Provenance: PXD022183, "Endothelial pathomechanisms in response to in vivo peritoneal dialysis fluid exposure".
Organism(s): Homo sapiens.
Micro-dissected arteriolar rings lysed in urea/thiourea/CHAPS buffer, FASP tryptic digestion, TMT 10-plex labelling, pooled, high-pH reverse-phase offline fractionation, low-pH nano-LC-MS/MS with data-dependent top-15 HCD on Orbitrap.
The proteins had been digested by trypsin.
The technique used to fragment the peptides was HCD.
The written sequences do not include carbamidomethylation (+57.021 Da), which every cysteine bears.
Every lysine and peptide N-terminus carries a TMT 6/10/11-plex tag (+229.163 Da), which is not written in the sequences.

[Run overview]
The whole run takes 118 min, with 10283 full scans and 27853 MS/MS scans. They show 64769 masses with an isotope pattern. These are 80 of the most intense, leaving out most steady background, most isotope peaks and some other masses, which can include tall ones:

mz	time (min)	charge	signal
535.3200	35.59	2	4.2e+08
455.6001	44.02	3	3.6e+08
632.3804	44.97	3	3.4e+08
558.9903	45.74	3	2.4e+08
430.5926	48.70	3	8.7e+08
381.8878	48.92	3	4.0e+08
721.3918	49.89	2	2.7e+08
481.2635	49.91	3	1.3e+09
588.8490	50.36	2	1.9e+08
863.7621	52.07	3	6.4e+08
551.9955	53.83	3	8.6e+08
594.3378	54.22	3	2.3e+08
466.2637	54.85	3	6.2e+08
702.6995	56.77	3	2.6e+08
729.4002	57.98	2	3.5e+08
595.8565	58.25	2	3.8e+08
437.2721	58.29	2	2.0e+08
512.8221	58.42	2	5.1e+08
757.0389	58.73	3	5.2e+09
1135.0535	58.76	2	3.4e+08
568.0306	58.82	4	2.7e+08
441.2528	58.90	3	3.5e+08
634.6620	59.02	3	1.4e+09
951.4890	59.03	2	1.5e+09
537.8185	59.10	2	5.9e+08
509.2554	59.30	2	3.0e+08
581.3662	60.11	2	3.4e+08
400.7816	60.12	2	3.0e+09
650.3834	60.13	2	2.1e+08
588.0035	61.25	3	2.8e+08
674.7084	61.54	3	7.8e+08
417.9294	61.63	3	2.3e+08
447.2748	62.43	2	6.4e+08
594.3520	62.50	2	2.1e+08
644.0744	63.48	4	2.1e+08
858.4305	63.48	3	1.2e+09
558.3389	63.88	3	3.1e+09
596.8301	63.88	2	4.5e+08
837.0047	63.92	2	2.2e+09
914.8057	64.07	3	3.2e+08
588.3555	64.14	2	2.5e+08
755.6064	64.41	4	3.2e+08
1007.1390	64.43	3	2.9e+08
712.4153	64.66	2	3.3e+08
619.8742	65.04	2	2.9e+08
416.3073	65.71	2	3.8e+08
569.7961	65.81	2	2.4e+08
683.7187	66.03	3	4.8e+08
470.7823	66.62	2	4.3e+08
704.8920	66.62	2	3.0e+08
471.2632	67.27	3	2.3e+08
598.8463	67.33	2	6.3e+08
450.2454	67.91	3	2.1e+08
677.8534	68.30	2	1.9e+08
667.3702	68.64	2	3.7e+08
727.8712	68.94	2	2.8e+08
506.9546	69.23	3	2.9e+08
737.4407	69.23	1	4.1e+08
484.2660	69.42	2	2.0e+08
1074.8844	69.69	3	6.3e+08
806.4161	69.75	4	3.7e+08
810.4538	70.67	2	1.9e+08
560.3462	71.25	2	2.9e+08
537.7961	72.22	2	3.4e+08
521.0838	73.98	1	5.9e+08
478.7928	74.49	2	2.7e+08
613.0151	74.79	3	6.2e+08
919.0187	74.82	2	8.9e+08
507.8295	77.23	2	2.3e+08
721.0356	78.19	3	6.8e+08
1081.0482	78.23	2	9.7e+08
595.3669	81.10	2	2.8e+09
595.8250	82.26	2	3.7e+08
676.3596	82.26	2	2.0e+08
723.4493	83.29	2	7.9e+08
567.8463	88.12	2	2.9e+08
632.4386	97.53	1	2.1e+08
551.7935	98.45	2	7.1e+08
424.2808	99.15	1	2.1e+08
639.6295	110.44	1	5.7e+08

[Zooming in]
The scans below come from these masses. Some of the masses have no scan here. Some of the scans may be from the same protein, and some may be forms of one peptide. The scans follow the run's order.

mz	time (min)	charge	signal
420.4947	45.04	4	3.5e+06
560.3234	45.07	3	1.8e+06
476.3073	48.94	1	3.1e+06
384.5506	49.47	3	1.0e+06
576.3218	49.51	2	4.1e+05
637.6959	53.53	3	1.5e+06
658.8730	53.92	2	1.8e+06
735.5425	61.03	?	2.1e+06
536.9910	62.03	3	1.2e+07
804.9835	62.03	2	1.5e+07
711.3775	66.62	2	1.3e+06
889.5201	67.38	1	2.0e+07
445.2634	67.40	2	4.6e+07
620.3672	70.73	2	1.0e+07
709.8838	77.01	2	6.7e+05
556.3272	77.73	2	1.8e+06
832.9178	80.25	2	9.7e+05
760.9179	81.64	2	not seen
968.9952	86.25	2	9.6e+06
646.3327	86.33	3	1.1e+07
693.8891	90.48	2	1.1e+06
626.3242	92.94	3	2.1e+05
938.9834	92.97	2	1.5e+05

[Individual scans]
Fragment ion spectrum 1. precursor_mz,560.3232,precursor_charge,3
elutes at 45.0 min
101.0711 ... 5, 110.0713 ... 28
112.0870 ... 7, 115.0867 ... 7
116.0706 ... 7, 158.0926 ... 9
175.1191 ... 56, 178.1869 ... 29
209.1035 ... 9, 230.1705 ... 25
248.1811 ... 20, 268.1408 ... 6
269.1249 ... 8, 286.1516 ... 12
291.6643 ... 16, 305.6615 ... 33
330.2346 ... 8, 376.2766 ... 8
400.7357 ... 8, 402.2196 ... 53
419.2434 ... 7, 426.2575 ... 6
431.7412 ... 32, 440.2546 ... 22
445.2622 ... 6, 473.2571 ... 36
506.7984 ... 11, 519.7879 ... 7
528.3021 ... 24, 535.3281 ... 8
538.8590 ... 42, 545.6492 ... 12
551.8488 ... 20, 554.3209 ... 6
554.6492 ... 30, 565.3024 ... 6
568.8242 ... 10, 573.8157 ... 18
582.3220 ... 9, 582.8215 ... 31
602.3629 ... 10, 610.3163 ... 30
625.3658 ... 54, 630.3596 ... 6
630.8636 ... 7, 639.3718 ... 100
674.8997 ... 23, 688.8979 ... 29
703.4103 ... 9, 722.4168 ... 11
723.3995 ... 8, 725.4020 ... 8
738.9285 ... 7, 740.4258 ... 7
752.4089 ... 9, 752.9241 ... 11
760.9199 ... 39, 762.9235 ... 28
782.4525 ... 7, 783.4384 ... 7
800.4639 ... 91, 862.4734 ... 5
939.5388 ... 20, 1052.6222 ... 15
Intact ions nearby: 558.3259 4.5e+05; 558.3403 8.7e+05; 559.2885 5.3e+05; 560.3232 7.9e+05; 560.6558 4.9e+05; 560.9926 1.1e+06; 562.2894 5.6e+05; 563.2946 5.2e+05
Candidates: {"GDAHLRPTSLVQR": "99%"}
Source protein: 182 kDa tankyrase-1-binding protein (TNKS1BP1, Q9C0C2)
Assigned peaks: 101.0711 imm(Q); 110.0713 imm(H); 112.0870 imm(R-NH3); 158.0926 y1-NH3; 175.1191 y1; 209.1035 AH internal; 230.1705 cleaved tag; 286.1516 y2-NH3; 305.6615 b4^2; 400.7357 y7^2; 402.2196 b2; 431.7412 b6-NH3^2; 440.2546 b6^2; 445.2622 a3; 473.2571 b3; 535.3281 y9^2; 554.3209 parent-H2O^3; 554.6492 parent-NH3^3; 573.8157 b9-H2O^2; 582.3220 a4; 582.8215 b9^2; 602.3629 y5; 610.3163 b4; 630.3596 b10-H2O^2; 630.8636 y11-NH3^2; 688.8979 b11^2; 703.4103 y6; 723.3995 b5; 752.9241 b12^2; 782.4525 y7-H2O; 783.4384 y7-NH3; 800.4639 y7; 862.4734 b6-NH3; 939.5388 y8-NH3; 1052.6222 y9-NH3

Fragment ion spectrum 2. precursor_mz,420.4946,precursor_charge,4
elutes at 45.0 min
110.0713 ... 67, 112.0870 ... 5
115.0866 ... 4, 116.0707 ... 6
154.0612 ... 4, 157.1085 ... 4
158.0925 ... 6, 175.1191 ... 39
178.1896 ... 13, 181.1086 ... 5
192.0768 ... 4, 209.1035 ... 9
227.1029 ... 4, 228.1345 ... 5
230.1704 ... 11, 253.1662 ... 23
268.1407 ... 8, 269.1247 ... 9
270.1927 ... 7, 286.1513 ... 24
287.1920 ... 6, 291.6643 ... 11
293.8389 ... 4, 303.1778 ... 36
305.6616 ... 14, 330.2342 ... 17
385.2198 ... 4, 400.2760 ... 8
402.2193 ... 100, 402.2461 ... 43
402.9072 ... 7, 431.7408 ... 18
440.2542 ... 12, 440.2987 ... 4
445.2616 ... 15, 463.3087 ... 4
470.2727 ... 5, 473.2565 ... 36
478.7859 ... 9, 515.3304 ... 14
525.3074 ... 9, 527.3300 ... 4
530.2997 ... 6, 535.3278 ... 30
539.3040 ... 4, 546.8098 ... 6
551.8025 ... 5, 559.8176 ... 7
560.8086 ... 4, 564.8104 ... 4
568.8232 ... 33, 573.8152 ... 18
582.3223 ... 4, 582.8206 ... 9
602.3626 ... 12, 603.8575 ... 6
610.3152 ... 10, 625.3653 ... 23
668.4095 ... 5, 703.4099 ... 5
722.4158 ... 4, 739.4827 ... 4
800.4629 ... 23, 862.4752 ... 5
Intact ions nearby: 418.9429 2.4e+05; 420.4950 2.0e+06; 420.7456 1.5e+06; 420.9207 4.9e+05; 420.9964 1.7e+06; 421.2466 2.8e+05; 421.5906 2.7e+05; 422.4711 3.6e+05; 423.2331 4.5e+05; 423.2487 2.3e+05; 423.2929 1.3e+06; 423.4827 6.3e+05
Same neutral mass as scan 1, in a different charge state and at about the same time. Recurring here: that scan's b4^2, b6^2, b9^2, y1, y5, y6, y7 and y9^2.
Candidates: {"GDAHLRPTSLVQR": "99%"}
Source protein: 182 kDa tankyrase-1-binding protein (TNKS1BP1, Q9C0C2)
Assigned peaks: 110.0713 imm(H); 112.0870 imm(R-NH3); 157.1085 y1-H2O; 158.0925 y1-NH3; 175.1191 y1; 181.1086 AH-CO internal; 209.1035 AH internal; 228.1345 VQ internal; 230.1704 cleaved tag; 270.1927 LR internal; 286.1513 y2-NH3; 287.1920 b1; 293.8389 b6^3; 303.1778 y2; 305.6616 b4^2; 385.2198 y3-NH3; 402.2193 b2; 402.2461 y3; 402.9072 y10^3; 431.7408 b6-NH3^2; 440.2542 b6^2; 445.2616 a3; 470.2727 y8-NH3^2; 473.2565 b3; 478.7859 y8^2; 515.3304 y4; 530.2997 b8-H2O^2; 535.3278 y9^2; 539.3040 b8^2; 573.8152 b9-H2O^2; 582.3223 a4; 582.8206 b9^2; 602.3626 y5; 603.8575 y10^2; 610.3152 b4; 703.4099 y6; 800.4629 y7; 862.4752 b6-NH3

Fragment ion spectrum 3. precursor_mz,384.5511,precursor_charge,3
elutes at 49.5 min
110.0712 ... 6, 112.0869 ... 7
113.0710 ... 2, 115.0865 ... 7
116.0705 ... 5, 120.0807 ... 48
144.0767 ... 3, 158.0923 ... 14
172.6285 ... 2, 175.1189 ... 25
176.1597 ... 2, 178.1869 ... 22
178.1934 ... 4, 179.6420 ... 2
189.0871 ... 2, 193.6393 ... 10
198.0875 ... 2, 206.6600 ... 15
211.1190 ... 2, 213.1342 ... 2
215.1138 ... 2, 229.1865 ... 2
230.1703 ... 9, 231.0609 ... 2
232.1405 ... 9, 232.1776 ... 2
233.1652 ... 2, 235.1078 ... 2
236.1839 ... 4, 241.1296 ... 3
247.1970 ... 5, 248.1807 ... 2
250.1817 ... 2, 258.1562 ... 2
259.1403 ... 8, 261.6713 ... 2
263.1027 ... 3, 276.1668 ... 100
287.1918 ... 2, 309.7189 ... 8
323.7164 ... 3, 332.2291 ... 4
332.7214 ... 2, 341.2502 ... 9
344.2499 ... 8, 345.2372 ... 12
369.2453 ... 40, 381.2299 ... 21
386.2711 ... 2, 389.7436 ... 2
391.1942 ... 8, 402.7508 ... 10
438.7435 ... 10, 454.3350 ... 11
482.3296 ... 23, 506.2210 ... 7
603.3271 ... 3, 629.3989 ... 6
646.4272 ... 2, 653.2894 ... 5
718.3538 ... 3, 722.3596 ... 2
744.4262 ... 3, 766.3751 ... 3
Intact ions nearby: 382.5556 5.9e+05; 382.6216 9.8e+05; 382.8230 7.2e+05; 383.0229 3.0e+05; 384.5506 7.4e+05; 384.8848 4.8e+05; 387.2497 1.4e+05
Candidates: {"RLFDDTR": "99%"}
Source protein: Rab3 GTPase-activating protein catalytic subunit (RAB3GAP1, Q15042)
Assigned peaks: 112.0869 imm(R-NH3); 120.0807 imm(F); 158.0923 y1-NH3; 175.1189 y1; 193.6393 b1^2; 230.1703 cleaved tag; 231.0609 DD internal; 235.1078 FD-CO internal; 250.1817 b2^2; 258.1562 y2-H2O; 259.1403 y2-NH3; 263.1027 FD internal; 276.1668 y2; 323.7164 b3^2; 381.2299 b4^2; 386.2711 b1; 391.1942 y3; 438.7435 b5^2; 482.3296 b2-NH3; 506.2210 y4; 629.3989 b3-NH3; 646.4272 b3; 653.2894 y5; 744.4262 b4-NH3; 766.3751 y6

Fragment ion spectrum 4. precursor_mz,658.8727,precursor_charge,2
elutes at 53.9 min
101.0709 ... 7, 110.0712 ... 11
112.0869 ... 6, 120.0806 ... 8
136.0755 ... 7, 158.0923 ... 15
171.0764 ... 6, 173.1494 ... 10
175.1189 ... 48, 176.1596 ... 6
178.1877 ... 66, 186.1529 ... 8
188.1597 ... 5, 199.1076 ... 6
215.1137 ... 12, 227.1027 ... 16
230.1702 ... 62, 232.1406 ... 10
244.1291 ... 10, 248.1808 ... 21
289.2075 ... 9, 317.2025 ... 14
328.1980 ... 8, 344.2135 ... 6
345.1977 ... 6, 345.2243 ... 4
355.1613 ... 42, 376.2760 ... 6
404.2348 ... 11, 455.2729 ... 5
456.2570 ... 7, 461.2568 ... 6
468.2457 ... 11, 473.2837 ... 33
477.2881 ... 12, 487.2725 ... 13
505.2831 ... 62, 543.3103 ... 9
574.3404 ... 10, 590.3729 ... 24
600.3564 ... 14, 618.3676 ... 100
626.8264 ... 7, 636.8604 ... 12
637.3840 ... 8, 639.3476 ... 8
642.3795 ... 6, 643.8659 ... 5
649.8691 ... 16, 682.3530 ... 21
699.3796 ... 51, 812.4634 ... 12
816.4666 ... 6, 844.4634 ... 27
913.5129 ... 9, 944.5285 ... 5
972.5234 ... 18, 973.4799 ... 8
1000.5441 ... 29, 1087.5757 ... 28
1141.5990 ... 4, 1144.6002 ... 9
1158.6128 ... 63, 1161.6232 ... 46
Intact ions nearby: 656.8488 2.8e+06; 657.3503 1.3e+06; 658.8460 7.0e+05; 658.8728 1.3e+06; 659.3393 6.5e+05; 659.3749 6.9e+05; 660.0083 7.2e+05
Candidates: {"SSTIPEQLGR": "99%"}
Source protein: Probable phospholipid-transporting ATPase IIA (ATP9A, O75110)
Assigned peaks: 101.0709 imm(Q); 112.0869 imm(R-NH3); 158.0923 y1-NH3; 175.1189 y1; 199.1076 PE-CO internal; 215.1137 y2-NH3; 227.1027 PE internal; 230.1702 cleaved tag; 232.1406 y2; 289.2075 a1; 317.2025 b1; 328.1980 y3-NH3; 345.2243 y3; 355.1613 PEQ internal; 404.2348 b2; 455.2729 y4-H2O; 456.2570 y4-NH3; 468.2457 IPEQ internal; 473.2837 y4; 477.2881 a3; 487.2725 b3-H2O; 505.2831 b3; 590.3729 a4; 600.3564 b4-H2O; 618.3676 b4; 649.8691 parent-H2O^2; 682.3530 y6-NH3; 699.3796 y6; 812.4634 y7; 816.4666 a6; 844.4634 b6; 913.5129 y8; 944.5285 a7; 972.5234 b7; 1000.5441 y9

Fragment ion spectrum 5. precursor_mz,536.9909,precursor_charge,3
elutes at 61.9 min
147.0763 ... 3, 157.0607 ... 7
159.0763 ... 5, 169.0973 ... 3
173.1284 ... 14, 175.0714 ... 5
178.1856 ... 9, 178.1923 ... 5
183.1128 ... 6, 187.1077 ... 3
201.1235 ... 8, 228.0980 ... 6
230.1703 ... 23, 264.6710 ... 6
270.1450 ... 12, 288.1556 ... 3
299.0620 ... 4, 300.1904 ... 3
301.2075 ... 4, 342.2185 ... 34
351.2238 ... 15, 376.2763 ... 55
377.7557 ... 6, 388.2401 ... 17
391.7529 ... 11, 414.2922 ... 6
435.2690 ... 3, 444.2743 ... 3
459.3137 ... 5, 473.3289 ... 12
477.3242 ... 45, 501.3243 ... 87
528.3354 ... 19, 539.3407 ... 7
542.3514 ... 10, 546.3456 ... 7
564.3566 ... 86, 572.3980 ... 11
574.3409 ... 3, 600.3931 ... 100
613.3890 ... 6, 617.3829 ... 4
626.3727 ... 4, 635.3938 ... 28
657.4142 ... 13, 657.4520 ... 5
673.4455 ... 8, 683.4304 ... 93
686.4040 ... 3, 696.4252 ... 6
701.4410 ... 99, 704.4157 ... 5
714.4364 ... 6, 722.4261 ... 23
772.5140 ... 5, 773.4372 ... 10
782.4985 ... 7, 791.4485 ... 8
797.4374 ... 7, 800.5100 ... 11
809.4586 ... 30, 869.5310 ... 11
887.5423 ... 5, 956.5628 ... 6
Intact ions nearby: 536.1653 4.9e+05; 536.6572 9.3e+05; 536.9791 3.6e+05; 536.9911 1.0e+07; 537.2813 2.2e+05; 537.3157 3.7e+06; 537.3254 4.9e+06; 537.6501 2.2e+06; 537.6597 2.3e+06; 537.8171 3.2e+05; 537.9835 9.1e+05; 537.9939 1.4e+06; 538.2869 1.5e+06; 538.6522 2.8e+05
Candidates: {"GTLVTVSSASTK": "99%"}
Source protein: Immunoglobulin gamma-1 heavy chain (P0DOX5)
Assigned peaks: 147.0763 SS-CO internal; 157.0607 SS-H2O internal; 159.0763 SA internal; 169.0973 VS-H2O internal; 173.1284 VT-CO internal; 175.0714 SS internal; 183.1128 VT-H2O internal; 187.1077 VS internal; 201.1235 VT internal; 230.1703 cleaved tag; 270.1450 TVS-H2O internal; 288.1556 TVS internal; 300.1904 VTV internal; 376.2763 y1; 388.2401 b2; 459.3137 y2-H2O; 473.3289 a3; 477.3242 y2; 501.3243 b3; 546.3456 y3-H2O; 564.3566 y3; 572.3980 a4; 600.3931 b4; 617.3829 y4-H2O; 635.3938 y4; 673.4455 a5; 683.4304 b5-H2O; 701.4410 b5; 704.4157 y5-H2O; 722.4261 y5; 772.5140 a6; 782.4985 b6-H2O; 791.4485 y6-H2O; 800.5100 b6; 809.4586 y6; 869.5310 b7-H2O; 887.5423 b7; 956.5628 b8-H2O

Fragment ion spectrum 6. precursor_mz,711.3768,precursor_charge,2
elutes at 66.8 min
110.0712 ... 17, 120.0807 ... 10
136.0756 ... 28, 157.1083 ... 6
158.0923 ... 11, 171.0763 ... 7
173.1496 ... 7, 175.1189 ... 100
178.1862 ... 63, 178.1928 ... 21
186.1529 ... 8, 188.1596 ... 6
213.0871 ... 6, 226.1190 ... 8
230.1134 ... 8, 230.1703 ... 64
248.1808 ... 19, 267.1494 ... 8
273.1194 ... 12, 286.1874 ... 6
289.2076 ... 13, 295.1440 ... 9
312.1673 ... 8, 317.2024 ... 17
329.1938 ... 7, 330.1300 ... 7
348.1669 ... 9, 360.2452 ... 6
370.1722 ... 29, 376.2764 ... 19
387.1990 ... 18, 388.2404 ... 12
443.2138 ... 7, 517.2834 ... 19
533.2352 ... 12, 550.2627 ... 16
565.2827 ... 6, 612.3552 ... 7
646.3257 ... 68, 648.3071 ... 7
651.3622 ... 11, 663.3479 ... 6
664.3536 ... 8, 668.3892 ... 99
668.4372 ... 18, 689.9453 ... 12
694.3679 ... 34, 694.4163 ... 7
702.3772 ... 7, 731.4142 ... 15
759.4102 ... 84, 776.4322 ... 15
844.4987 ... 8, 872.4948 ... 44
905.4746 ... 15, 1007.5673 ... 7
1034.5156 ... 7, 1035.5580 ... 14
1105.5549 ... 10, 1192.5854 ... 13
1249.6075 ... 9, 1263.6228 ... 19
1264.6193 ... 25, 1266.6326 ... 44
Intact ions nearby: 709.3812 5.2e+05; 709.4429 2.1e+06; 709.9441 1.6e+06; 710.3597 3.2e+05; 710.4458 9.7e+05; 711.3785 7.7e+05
Candidates: {"SAEELIYPDR": "99%"}
Source protein: Procollagen-lysine,2-oxoglutarate 5-dioxygenase 1 (PLOD1, Q02809)
Assigned peaks: 136.0756 imm(Y); 157.1083 y1-H2O; 158.0923 y1-NH3; 175.1189 y1; 213.0871 PD internal; 230.1703 cleaved tag; 273.1194 y2-NH3; 289.2076 a1; 317.2024 b1; 330.1300 AEE internal; 360.2452 a2; 370.1722 y3-NH3; 387.1990 y3; 388.2404 b2; 443.2138 AEEL internal; 517.2834 b3; 533.2352 y4-NH3; 550.2627 y4; 646.3257 b4; 663.3479 y5; 702.3772 parent-H2O^2; 731.4142 a5; 759.4102 b5; 776.4322 y6; 844.4987 a6; 872.4948 b6; 905.4746 y7; 1007.5673 a7; 1034.5156 y8; 1035.5580 b7; 1105.5549 y9

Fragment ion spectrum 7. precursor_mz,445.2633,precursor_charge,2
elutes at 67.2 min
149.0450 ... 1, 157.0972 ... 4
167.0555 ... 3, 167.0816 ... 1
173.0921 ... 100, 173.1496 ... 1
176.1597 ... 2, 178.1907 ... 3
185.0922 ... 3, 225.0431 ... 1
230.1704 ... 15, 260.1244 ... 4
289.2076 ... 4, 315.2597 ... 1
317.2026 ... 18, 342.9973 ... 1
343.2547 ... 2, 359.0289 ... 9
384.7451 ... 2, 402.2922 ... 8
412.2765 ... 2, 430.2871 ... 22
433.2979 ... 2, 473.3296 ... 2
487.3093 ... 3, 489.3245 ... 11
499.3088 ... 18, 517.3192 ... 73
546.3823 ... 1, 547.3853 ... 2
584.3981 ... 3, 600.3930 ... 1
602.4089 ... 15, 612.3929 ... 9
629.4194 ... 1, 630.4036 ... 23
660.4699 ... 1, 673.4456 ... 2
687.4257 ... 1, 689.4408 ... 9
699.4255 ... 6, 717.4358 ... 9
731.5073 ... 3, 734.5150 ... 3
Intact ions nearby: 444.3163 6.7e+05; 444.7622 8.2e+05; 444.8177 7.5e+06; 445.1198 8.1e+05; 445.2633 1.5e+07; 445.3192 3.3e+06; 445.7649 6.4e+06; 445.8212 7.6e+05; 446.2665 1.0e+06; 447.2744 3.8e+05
Candidates: {"SLSLSPG": "95%"}
Source protein: Immunoglobulin gamma-1 heavy chain (P0DOX5) (or a close relative)
Assigned peaks: 157.0972 SP-CO internal; 167.0816 SP-H2O internal; 173.0921 y2; 185.0922 SP internal; 230.1704 cleaved tag; 260.1244 y3; 289.2076 a1; 317.2026 b1; 402.2922 a2; 412.2765 b2-H2O; 430.2871 b2; 489.3245 a3; 499.3088 b3-H2O; 517.3192 b3; 602.4089 a4; 612.3929 b4-H2O; 630.4036 b4; 689.4408 a5; 699.4255 b5-H2O; 717.4358 b5

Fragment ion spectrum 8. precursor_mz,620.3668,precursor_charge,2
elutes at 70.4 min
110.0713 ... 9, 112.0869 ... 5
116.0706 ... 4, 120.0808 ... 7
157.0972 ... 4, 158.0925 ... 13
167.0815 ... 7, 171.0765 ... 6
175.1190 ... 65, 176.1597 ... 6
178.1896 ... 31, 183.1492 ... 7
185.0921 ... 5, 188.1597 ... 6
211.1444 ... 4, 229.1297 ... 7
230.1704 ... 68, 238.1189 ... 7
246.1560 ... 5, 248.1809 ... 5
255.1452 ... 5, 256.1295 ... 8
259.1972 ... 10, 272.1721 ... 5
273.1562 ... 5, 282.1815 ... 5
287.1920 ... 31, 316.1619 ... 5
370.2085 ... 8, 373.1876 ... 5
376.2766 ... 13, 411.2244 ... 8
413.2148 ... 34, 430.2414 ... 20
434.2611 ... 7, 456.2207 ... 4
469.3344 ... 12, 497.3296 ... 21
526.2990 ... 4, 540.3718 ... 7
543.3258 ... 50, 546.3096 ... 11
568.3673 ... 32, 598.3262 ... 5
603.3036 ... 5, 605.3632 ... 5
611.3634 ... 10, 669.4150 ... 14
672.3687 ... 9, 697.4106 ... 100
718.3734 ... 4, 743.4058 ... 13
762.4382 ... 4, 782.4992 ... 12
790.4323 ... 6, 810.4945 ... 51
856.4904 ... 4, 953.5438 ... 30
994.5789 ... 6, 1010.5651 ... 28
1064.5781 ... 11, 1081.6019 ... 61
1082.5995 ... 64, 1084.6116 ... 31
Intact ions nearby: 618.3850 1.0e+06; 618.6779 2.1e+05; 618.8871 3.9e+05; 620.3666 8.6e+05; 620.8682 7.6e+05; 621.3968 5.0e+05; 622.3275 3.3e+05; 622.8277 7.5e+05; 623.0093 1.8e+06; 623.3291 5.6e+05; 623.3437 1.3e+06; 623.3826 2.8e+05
Candidates: {"GPLAELPSAR": "99%"}
Source protein: 182 kDa tankyrase-1-binding protein (TNKS1BP1, Q9C0C2)
Assigned peaks: 112.0869 imm(R-NH3); 157.0972 PS-CO internal; 158.0925 y1-NH3; 167.0815 PS-H2O internal; 175.1190 y1; 183.1492 PL-CO internal; 185.0921 PS internal; 211.1444 PL internal; 229.1297 y2-NH3; 230.1704 cleaved tag; 238.1189 PSA-H2O internal; 246.1560 y2; 256.1295 PSA internal; 259.1972 a1; 282.1815 PLA internal; 287.1920 b1; 316.1619 y3-NH3; 411.2244 PLAE internal; 413.2148 y4-NH3; 430.2414 y4; 469.3344 a3; 497.3296 b3; 526.2990 y5-NH3; 540.3718 a4; 543.3258 y5; 568.3673 b4; 611.3634 parent-H2O^2; 669.4150 a5; 672.3687 y6; 697.4106 b5; 743.4058 y7; 782.4992 a6; 810.4945 b6; 856.4904 y8; 953.5438 y9; 994.5789 b8

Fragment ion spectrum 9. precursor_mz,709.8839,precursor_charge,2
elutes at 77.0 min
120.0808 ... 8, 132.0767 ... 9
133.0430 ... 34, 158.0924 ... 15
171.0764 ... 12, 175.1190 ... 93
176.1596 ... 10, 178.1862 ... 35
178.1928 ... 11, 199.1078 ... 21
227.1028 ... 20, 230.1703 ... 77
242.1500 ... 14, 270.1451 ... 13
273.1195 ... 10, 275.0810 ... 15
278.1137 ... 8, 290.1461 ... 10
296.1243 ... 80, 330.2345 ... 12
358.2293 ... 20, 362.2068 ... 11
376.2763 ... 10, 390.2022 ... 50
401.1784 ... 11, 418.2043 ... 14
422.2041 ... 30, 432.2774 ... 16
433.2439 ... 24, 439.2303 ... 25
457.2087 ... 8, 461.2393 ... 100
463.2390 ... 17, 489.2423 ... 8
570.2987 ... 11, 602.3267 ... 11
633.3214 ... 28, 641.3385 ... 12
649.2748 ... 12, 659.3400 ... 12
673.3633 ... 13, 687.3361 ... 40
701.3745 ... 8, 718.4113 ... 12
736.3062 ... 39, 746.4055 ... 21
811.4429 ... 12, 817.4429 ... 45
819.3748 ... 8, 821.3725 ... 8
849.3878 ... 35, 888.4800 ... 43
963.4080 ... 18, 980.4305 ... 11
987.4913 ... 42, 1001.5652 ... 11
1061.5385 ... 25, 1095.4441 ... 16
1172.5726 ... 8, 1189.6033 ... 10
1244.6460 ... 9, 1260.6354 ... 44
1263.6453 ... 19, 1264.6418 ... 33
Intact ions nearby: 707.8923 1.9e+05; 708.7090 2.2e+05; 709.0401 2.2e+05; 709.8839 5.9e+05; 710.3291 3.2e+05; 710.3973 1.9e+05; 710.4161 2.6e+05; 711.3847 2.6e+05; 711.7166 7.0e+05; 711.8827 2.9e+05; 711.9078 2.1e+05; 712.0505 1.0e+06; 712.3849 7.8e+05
Candidates: {"QGW[Dioxidation]LAALQDR": "90%"}
Source protein: Nurim (NRM, Q8IXM6)
Assigned peaks: 158.0924 y1-NH3; 175.1190 y1; 230.1703 cleaved tag; 273.1195 y2-NH3; 290.1461 y2; 330.2345 a1; 358.2293 b1; 401.1784 y3-NH3; 418.2043 y3; 602.3267 y5; 633.3214 b3; 673.3633 y6; 701.3745 parent-NH3^2; 718.4113 a4; 746.4055 b4; 817.4429 b5; 888.4800 b6; 987.4913 y8-NH3; 1001.5652 b7; 1061.5385 y9; 1244.6460 b9

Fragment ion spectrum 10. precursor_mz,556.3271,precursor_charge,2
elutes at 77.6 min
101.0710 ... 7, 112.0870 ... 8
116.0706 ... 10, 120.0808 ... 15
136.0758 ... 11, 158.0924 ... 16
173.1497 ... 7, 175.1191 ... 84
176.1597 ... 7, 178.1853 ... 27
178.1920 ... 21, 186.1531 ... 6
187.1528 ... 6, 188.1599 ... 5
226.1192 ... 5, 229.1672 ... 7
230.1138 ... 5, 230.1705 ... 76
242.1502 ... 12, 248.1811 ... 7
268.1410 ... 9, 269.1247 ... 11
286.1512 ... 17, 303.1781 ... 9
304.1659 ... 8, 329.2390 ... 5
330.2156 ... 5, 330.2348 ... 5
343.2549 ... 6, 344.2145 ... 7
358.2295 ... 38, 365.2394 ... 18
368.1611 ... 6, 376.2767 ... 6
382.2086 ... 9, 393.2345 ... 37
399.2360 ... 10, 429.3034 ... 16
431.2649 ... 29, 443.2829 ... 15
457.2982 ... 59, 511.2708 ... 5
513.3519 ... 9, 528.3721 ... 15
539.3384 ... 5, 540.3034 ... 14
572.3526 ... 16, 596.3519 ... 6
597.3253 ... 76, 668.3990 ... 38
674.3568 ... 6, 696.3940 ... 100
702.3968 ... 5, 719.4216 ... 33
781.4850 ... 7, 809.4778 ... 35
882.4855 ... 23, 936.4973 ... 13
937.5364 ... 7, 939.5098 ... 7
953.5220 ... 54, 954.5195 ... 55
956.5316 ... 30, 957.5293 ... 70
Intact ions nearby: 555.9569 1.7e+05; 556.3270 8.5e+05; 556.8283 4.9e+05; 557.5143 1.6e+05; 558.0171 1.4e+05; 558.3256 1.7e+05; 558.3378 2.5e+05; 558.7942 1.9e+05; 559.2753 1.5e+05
Candidates: {"YFGVLQR": "99%"}
Source protein: Nurim (NRM, Q8IXM6)
Assigned peaks: 101.0710 imm(Q); 112.0870 imm(R-NH3); 120.0808 imm(F); 136.0758 imm(Y); 158.0924 y1-NH3; 175.1191 y1; 230.1705 cleaved tag; 286.1512 y2-NH3; 303.1781 y2; 304.1659 FGV internal; 365.2394 a1; 393.2345 b1; 399.2360 y3-NH3; 540.3034 b2; 572.3526 y5; 597.3253 b3; 668.3990 a4; 696.3940 b4; 702.3968 y6-NH3; 719.4216 y6; 781.4850 a5; 809.4778 b5; 937.5364 b6

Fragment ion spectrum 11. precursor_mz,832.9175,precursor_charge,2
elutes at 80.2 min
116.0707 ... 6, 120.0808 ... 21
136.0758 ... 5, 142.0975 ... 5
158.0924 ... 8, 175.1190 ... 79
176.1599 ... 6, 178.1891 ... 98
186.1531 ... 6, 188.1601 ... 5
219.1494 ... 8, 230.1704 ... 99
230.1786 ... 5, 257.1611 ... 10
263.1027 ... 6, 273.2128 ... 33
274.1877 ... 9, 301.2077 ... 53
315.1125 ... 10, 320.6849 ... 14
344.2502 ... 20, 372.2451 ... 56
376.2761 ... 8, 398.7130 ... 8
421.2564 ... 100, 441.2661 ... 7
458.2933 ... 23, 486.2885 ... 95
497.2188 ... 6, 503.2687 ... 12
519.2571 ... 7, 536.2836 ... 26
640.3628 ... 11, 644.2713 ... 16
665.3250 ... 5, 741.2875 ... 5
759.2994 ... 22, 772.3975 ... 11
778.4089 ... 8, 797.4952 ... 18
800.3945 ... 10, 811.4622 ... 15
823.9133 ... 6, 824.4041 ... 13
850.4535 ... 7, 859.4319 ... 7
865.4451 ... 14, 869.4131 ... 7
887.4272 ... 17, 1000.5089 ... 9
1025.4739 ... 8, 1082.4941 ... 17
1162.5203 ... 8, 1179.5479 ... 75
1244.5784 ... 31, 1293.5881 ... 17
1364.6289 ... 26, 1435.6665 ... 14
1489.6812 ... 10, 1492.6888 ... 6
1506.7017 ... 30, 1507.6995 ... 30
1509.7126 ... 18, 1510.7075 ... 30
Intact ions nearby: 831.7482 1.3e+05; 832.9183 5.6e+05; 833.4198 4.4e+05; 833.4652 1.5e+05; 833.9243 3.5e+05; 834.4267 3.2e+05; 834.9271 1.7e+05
Candidates: {"AANPGCSLEDFVR": "99%"}
Source protein: Rab3 GTPase-activating protein catalytic subunit (RAB3GAP1, Q15042)
Assigned peaks: 120.0808 imm(F); 158.0924 y1-NH3; 175.1190 y1; 230.1704 cleaved tag; 257.1611 y2-NH3; 263.1027 DF internal; 273.2128 a1; 274.1877 y2; 301.2077 b1; 315.1125 PGC internal; 344.2502 a2; 372.2451 b2; 421.2564 y3; 458.2933 a3; 486.2885 b3; 519.2571 y4-NH3; 536.2836 y4; 640.3628 b5; 644.2713 PGCSLE internal; 665.3250 y5; 772.3975 a6; 778.4089 y6; 800.3945 b6; 823.9133 parent-H2O^2; 824.4041 parent-NH3^2; 859.4319 a7; 865.4451 y7; 869.4131 b7-H2O; 887.4272 b7; 1000.5089 b8; 1025.4739 y8; 1082.4941 y9; 1162.5203 y10-NH3; 1179.5479 y10; 1244.5784 b10; 1293.5881 y11; 1364.6289 y12

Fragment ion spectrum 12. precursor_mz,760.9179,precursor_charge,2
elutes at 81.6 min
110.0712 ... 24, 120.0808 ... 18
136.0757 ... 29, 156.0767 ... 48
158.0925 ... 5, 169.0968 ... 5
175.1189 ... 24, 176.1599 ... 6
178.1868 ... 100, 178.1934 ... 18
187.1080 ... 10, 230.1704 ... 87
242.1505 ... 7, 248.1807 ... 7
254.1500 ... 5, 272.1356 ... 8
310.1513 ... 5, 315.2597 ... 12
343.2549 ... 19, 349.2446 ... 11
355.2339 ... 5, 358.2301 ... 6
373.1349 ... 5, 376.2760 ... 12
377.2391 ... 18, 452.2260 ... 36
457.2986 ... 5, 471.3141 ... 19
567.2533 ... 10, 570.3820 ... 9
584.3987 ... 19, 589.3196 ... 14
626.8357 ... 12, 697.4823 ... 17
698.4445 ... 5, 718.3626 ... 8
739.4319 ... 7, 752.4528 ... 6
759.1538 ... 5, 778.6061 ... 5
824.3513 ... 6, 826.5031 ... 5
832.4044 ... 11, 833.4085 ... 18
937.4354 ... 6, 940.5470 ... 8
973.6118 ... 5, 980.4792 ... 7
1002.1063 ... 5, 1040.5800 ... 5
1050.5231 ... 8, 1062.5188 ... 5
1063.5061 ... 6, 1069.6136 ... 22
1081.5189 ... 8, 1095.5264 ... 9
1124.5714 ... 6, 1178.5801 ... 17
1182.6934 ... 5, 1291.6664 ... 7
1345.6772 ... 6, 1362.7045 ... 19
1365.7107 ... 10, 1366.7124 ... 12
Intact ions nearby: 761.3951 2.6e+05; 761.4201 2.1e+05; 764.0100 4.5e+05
Candidates: {"LQLLQEDYNR": "99%"}
Source protein: Rho guanine nucleotide exchange factor 12 (ARHGEF12, Q9NZN5)
Assigned peaks: 136.0757 imm(Y); 158.0925 y1-NH3; 175.1189 y1; 230.1704 cleaved tag; 272.1356 y2-NH3; 315.2597 a1; 343.2549 b1; 355.2339 QLL internal; 373.1349 QED internal; 452.2260 y3; 471.3141 b2; 567.2533 y4; 584.3987 b3; 697.4823 b4; 824.3513 y6; 937.4354 y7; 1050.5231 y8; 1069.6136 b7; 1178.5801 y9

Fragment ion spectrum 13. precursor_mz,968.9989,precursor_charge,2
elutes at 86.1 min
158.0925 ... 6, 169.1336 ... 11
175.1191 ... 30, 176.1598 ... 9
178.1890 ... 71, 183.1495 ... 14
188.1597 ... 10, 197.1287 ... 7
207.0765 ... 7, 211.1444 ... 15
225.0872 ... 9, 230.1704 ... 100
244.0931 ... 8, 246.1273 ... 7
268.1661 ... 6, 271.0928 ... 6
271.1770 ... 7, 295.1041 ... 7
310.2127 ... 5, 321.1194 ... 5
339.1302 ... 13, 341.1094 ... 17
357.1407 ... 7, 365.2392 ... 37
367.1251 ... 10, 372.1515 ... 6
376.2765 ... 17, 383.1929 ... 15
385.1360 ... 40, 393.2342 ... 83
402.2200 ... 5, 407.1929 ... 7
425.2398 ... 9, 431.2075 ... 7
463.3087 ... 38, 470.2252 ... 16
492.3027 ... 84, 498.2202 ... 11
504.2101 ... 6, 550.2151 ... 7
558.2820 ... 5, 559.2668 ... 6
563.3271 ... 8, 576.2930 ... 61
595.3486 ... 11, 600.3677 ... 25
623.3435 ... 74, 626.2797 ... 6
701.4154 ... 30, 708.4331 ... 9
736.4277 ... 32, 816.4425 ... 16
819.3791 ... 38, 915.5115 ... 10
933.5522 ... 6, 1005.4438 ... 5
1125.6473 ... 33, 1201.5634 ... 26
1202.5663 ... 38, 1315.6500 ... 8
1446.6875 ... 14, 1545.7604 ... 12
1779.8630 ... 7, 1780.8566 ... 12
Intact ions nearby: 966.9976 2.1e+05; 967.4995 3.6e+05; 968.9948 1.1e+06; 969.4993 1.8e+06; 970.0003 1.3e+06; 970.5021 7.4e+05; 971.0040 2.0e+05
Candidates: {"YVMLPVADQDQCIR": "99%"}
Source protein: Haptoglobin (HP, P00738)
Assigned peaks: 158.0925 y1-NH3; 175.1191 y1; 230.1704 cleaved tag; 268.1661 PVA internal; 271.1770 y2-NH3; 310.2127 LPV internal; 365.2392 a1; 372.1515 QDQ internal; 383.1929 PVAD internal; 393.2342 b1; 431.2075 y3-NH3; 492.3027 b2; 558.2820 y4-H2O; 559.2668 y4-NH3; 576.2930 y4; 595.3486 a3; 623.3435 b3; 626.2797 PVADQD internal; 708.4331 a4; 736.4277 b4; 819.3791 y6; 1005.4438 y8; 1201.5634 y10; 1202.5663 y10 13C

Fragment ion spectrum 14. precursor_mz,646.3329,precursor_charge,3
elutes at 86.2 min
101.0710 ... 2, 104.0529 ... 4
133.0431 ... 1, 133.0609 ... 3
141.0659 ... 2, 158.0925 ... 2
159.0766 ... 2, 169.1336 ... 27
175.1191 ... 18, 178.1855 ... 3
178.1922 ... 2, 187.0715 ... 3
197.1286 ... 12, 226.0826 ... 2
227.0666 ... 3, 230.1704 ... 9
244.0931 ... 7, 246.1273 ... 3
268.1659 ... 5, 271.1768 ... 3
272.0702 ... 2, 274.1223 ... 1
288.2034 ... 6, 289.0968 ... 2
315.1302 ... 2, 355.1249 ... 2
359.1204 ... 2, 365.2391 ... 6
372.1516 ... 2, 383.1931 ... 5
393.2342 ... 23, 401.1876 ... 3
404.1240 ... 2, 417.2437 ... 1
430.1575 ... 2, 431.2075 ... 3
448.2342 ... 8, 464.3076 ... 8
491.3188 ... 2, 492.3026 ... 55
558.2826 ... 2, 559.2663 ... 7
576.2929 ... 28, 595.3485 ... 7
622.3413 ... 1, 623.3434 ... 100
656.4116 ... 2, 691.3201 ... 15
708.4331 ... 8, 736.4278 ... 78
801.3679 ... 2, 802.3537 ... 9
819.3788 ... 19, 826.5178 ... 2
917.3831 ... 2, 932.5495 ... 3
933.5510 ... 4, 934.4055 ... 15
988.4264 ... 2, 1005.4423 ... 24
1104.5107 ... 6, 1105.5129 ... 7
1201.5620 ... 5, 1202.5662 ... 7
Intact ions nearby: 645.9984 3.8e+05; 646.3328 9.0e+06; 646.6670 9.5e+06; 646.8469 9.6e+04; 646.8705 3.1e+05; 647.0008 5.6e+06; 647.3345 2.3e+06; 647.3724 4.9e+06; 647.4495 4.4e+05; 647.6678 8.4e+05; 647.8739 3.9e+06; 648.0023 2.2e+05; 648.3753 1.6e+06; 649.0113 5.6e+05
The same neutral mass as scan 13, at another charge and at about the same time. The peaks in common include that scan's b2, b3, b4, y1, y4, y6, y8 and y10.
Candidates: {"YVMLPVADQDQCIR": "99%"}
Source protein: Haptoglobin (HP, P00738)
Assigned peaks: 101.0710 imm(Q); 104.0529 imm(M); 133.0431 imm(C(cam)); 158.0925 y1-NH3; 159.0766 AD-CO internal; 169.1336 PV-CO internal; 175.1191 y1; 187.0715 AD internal; 197.1286 PV internal; 230.1704 cleaved tag; 244.0931 DQ internal; 246.1273 CI-CO internal; 268.1659 PVA internal; 271.1768 y2-NH3; 274.1223 CI internal; 288.2034 y2; 289.0968 QC internal; 315.1302 ADQ internal; 359.1204 DQD internal; 365.2391 a1; 372.1516 QDQ internal; 383.1931 PVAD internal; 393.2342 b1; 401.1876 y6-H2O^2; 404.1240 DQC internal; 430.1575 ADQD internal; 431.2075 y3-NH3; 448.2342 y3; 464.3076 a2; 492.3026 b2; 558.2826 y4-H2O; 559.2663 y4-NH3; 576.2929 y4; 595.3485 a3; 623.3434 b3; 691.3201 y5; 708.4331 a4; 736.4278 b4; 801.3679 y6-H2O; 802.3537 y6-NH3; 819.3788 y6; 917.3831 y7-NH3; 932.5495 b6; 934.4055 y7; 1005.4423 y8; 1104.5107 y9; 1105.5129 y9 13C; 1201.5620 y10; 1202.5662 y10 13C

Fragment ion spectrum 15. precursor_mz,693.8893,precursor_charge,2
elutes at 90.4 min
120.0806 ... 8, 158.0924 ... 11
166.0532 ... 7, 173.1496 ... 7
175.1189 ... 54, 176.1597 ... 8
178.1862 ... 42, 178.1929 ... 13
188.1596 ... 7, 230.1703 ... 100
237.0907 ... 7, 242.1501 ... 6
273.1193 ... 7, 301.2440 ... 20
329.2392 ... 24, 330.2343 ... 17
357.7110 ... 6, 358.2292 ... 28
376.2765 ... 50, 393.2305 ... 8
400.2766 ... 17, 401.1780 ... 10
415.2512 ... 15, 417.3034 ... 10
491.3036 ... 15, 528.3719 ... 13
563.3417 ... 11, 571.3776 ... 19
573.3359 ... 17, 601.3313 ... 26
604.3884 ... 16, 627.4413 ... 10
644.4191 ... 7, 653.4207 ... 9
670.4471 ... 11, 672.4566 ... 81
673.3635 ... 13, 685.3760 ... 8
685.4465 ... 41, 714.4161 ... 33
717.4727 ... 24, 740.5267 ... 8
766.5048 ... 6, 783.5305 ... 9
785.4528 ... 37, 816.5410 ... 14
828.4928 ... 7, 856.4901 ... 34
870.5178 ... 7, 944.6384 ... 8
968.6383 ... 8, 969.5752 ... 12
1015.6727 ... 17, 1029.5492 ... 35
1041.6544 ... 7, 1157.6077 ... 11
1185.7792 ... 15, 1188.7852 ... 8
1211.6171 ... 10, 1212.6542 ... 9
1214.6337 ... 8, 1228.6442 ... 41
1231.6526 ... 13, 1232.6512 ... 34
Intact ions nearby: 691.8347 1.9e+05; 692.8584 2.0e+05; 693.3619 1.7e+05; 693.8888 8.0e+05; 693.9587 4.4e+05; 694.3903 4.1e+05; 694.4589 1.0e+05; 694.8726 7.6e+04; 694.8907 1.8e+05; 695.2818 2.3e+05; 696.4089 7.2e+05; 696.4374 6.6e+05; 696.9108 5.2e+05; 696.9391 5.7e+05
Against scan 9, this peptide measures about 31.99 Da lighter. Recurring here: that scan's b1, y1 and y6. Moved by the same mass: that scan's b3 to 601.3313, b4 to 714.4161, b5 to 785.4528, b6 to 856.4901, b7 to 969.5752.
Candidates: {"QGWLAALQDR": "99%"}
Source protein: Nurim (NRM, Q8IXM6)
Assigned peaks: 158.0924 y1-NH3; 175.1189 y1; 230.1703 cleaved tag; 273.1193 y2-NH3; 330.2343 a1; 358.2292 b1; 401.1780 y3-NH3; 415.2512 b2; 573.3359 a3; 601.3313 b3; 673.3635 y6; 685.3760 parent-NH3^2; 714.4161 b4; 785.4528 b5; 828.4928 a6; 856.4901 b6; 969.5752 b7; 1029.5492 y9; 1212.6542 b9

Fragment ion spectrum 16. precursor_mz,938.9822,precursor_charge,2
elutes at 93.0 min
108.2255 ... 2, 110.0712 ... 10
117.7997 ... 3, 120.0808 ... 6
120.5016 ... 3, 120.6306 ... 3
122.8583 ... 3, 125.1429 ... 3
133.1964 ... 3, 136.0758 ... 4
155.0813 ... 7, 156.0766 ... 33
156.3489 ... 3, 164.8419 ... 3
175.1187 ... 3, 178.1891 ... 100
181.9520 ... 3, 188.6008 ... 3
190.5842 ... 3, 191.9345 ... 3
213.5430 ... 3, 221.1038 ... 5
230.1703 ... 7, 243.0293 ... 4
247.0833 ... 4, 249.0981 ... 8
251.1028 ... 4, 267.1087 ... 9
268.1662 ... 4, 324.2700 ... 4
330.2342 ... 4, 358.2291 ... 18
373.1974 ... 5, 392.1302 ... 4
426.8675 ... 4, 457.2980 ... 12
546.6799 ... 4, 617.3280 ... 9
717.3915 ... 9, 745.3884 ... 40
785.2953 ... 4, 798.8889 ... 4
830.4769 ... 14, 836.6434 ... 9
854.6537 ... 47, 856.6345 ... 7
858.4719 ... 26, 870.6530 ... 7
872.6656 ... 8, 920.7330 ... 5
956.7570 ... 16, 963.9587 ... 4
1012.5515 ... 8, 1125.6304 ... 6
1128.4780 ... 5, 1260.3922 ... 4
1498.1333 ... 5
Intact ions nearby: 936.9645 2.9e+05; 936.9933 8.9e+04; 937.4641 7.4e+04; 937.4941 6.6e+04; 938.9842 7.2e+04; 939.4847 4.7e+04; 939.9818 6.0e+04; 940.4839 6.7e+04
Candidates: {"QVCQLPGLFSYAQH": "99%"}
Source protein: Mitochondrial carrier homolog 2 (MTCH2, Q9Y6C9)
Assigned peaks: 110.0712 imm(H); 120.0808 imm(F); 136.0758 imm(Y); 156.0766 y1; 230.1703 cleaved tag; 267.1087 y2-NH3; 268.1662 LPG internal; 330.2342 a1; 358.2291 b1; 457.2980 b2; 617.3280 b3; 717.3915 a4; 745.3884 b4; 830.4769 a5; 858.4719 b5; 1012.5515 b7; 1125.6304 b8

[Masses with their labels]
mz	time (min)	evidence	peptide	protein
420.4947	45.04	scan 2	GDAHLRPTSLVQR	TNKS1BP1
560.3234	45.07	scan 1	GDAHLRPTSLVQR	TNKS1BP1
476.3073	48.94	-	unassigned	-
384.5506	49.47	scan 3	RLFDDTR	RAB3GAP1
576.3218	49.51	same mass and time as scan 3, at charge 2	RLFDDTR	RAB3GAP1
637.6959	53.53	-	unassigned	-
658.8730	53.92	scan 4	SSTIPEQLGR	ATP9A
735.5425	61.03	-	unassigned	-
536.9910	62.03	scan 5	GTLVTVSSASTK	Immunoglobulin gamma-1 heavy chain (P0DOX5)
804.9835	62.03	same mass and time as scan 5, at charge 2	GTLVTVSSASTK	Immunoglobulin gamma-1 heavy chain (P0DOX5)
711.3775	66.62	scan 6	SAEELIYPDR	PLOD1
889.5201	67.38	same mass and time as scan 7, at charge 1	SLSLSPG	Immunoglobulin gamma-1 heavy chain (P0DOX5) (or a close relative)
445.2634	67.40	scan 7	SLSLSPG	Immunoglobulin gamma-1 heavy chain (P0DOX5) (or a close relative)
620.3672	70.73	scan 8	GPLAELPSAR	TNKS1BP1
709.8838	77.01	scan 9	QGW[Dioxidation]LAALQDR	NRM
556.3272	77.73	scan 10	YFGVLQR	NRM
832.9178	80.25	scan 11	AANPGCSLEDFVR	RAB3GAP1
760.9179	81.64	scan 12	LQLLQEDYNR	ARHGEF12
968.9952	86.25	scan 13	YVMLPVADQDQCIR	HP
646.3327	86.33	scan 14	YVMLPVADQDQCIR	HP
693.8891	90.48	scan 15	QGWLAALQDR	NRM
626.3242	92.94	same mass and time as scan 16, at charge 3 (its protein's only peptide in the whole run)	QVCQLPGLFSYAQH	MTCH2 (rests on one peptide)
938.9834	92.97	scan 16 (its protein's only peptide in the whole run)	QVCQLPGLFSYAQH	MTCH2 (rests on one peptide)

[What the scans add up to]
- Scans 1, 2 and 8: 2 peptides of 182 kDa tankyrase-1-binding protein (TNKS1BP1, Q9C0C2). These scans cover residues 70-79 and 414-426 of its 1729 residues.
- Scans 3 and 11: 2 peptides of Rab3 GTPase-activating protein catalytic subunit (RAB3GAP1, Q15042). These scans cover residues 688-700 and 753-759 of its 981 residues.
- Scans 5 and 7: 2 peptides of Immunoglobulin gamma-1 heavy chain (P0DOX5). These scans cover residues 112-123 and 442-448 of its 449 residues. 1 of the peptides could also come from a close relative.
- Scans 9, 10 and 15: 2 peptides of Nurim (NRM, Q8IXM6). These scans cover residues 48-57 and 92-98 of its 262 residues.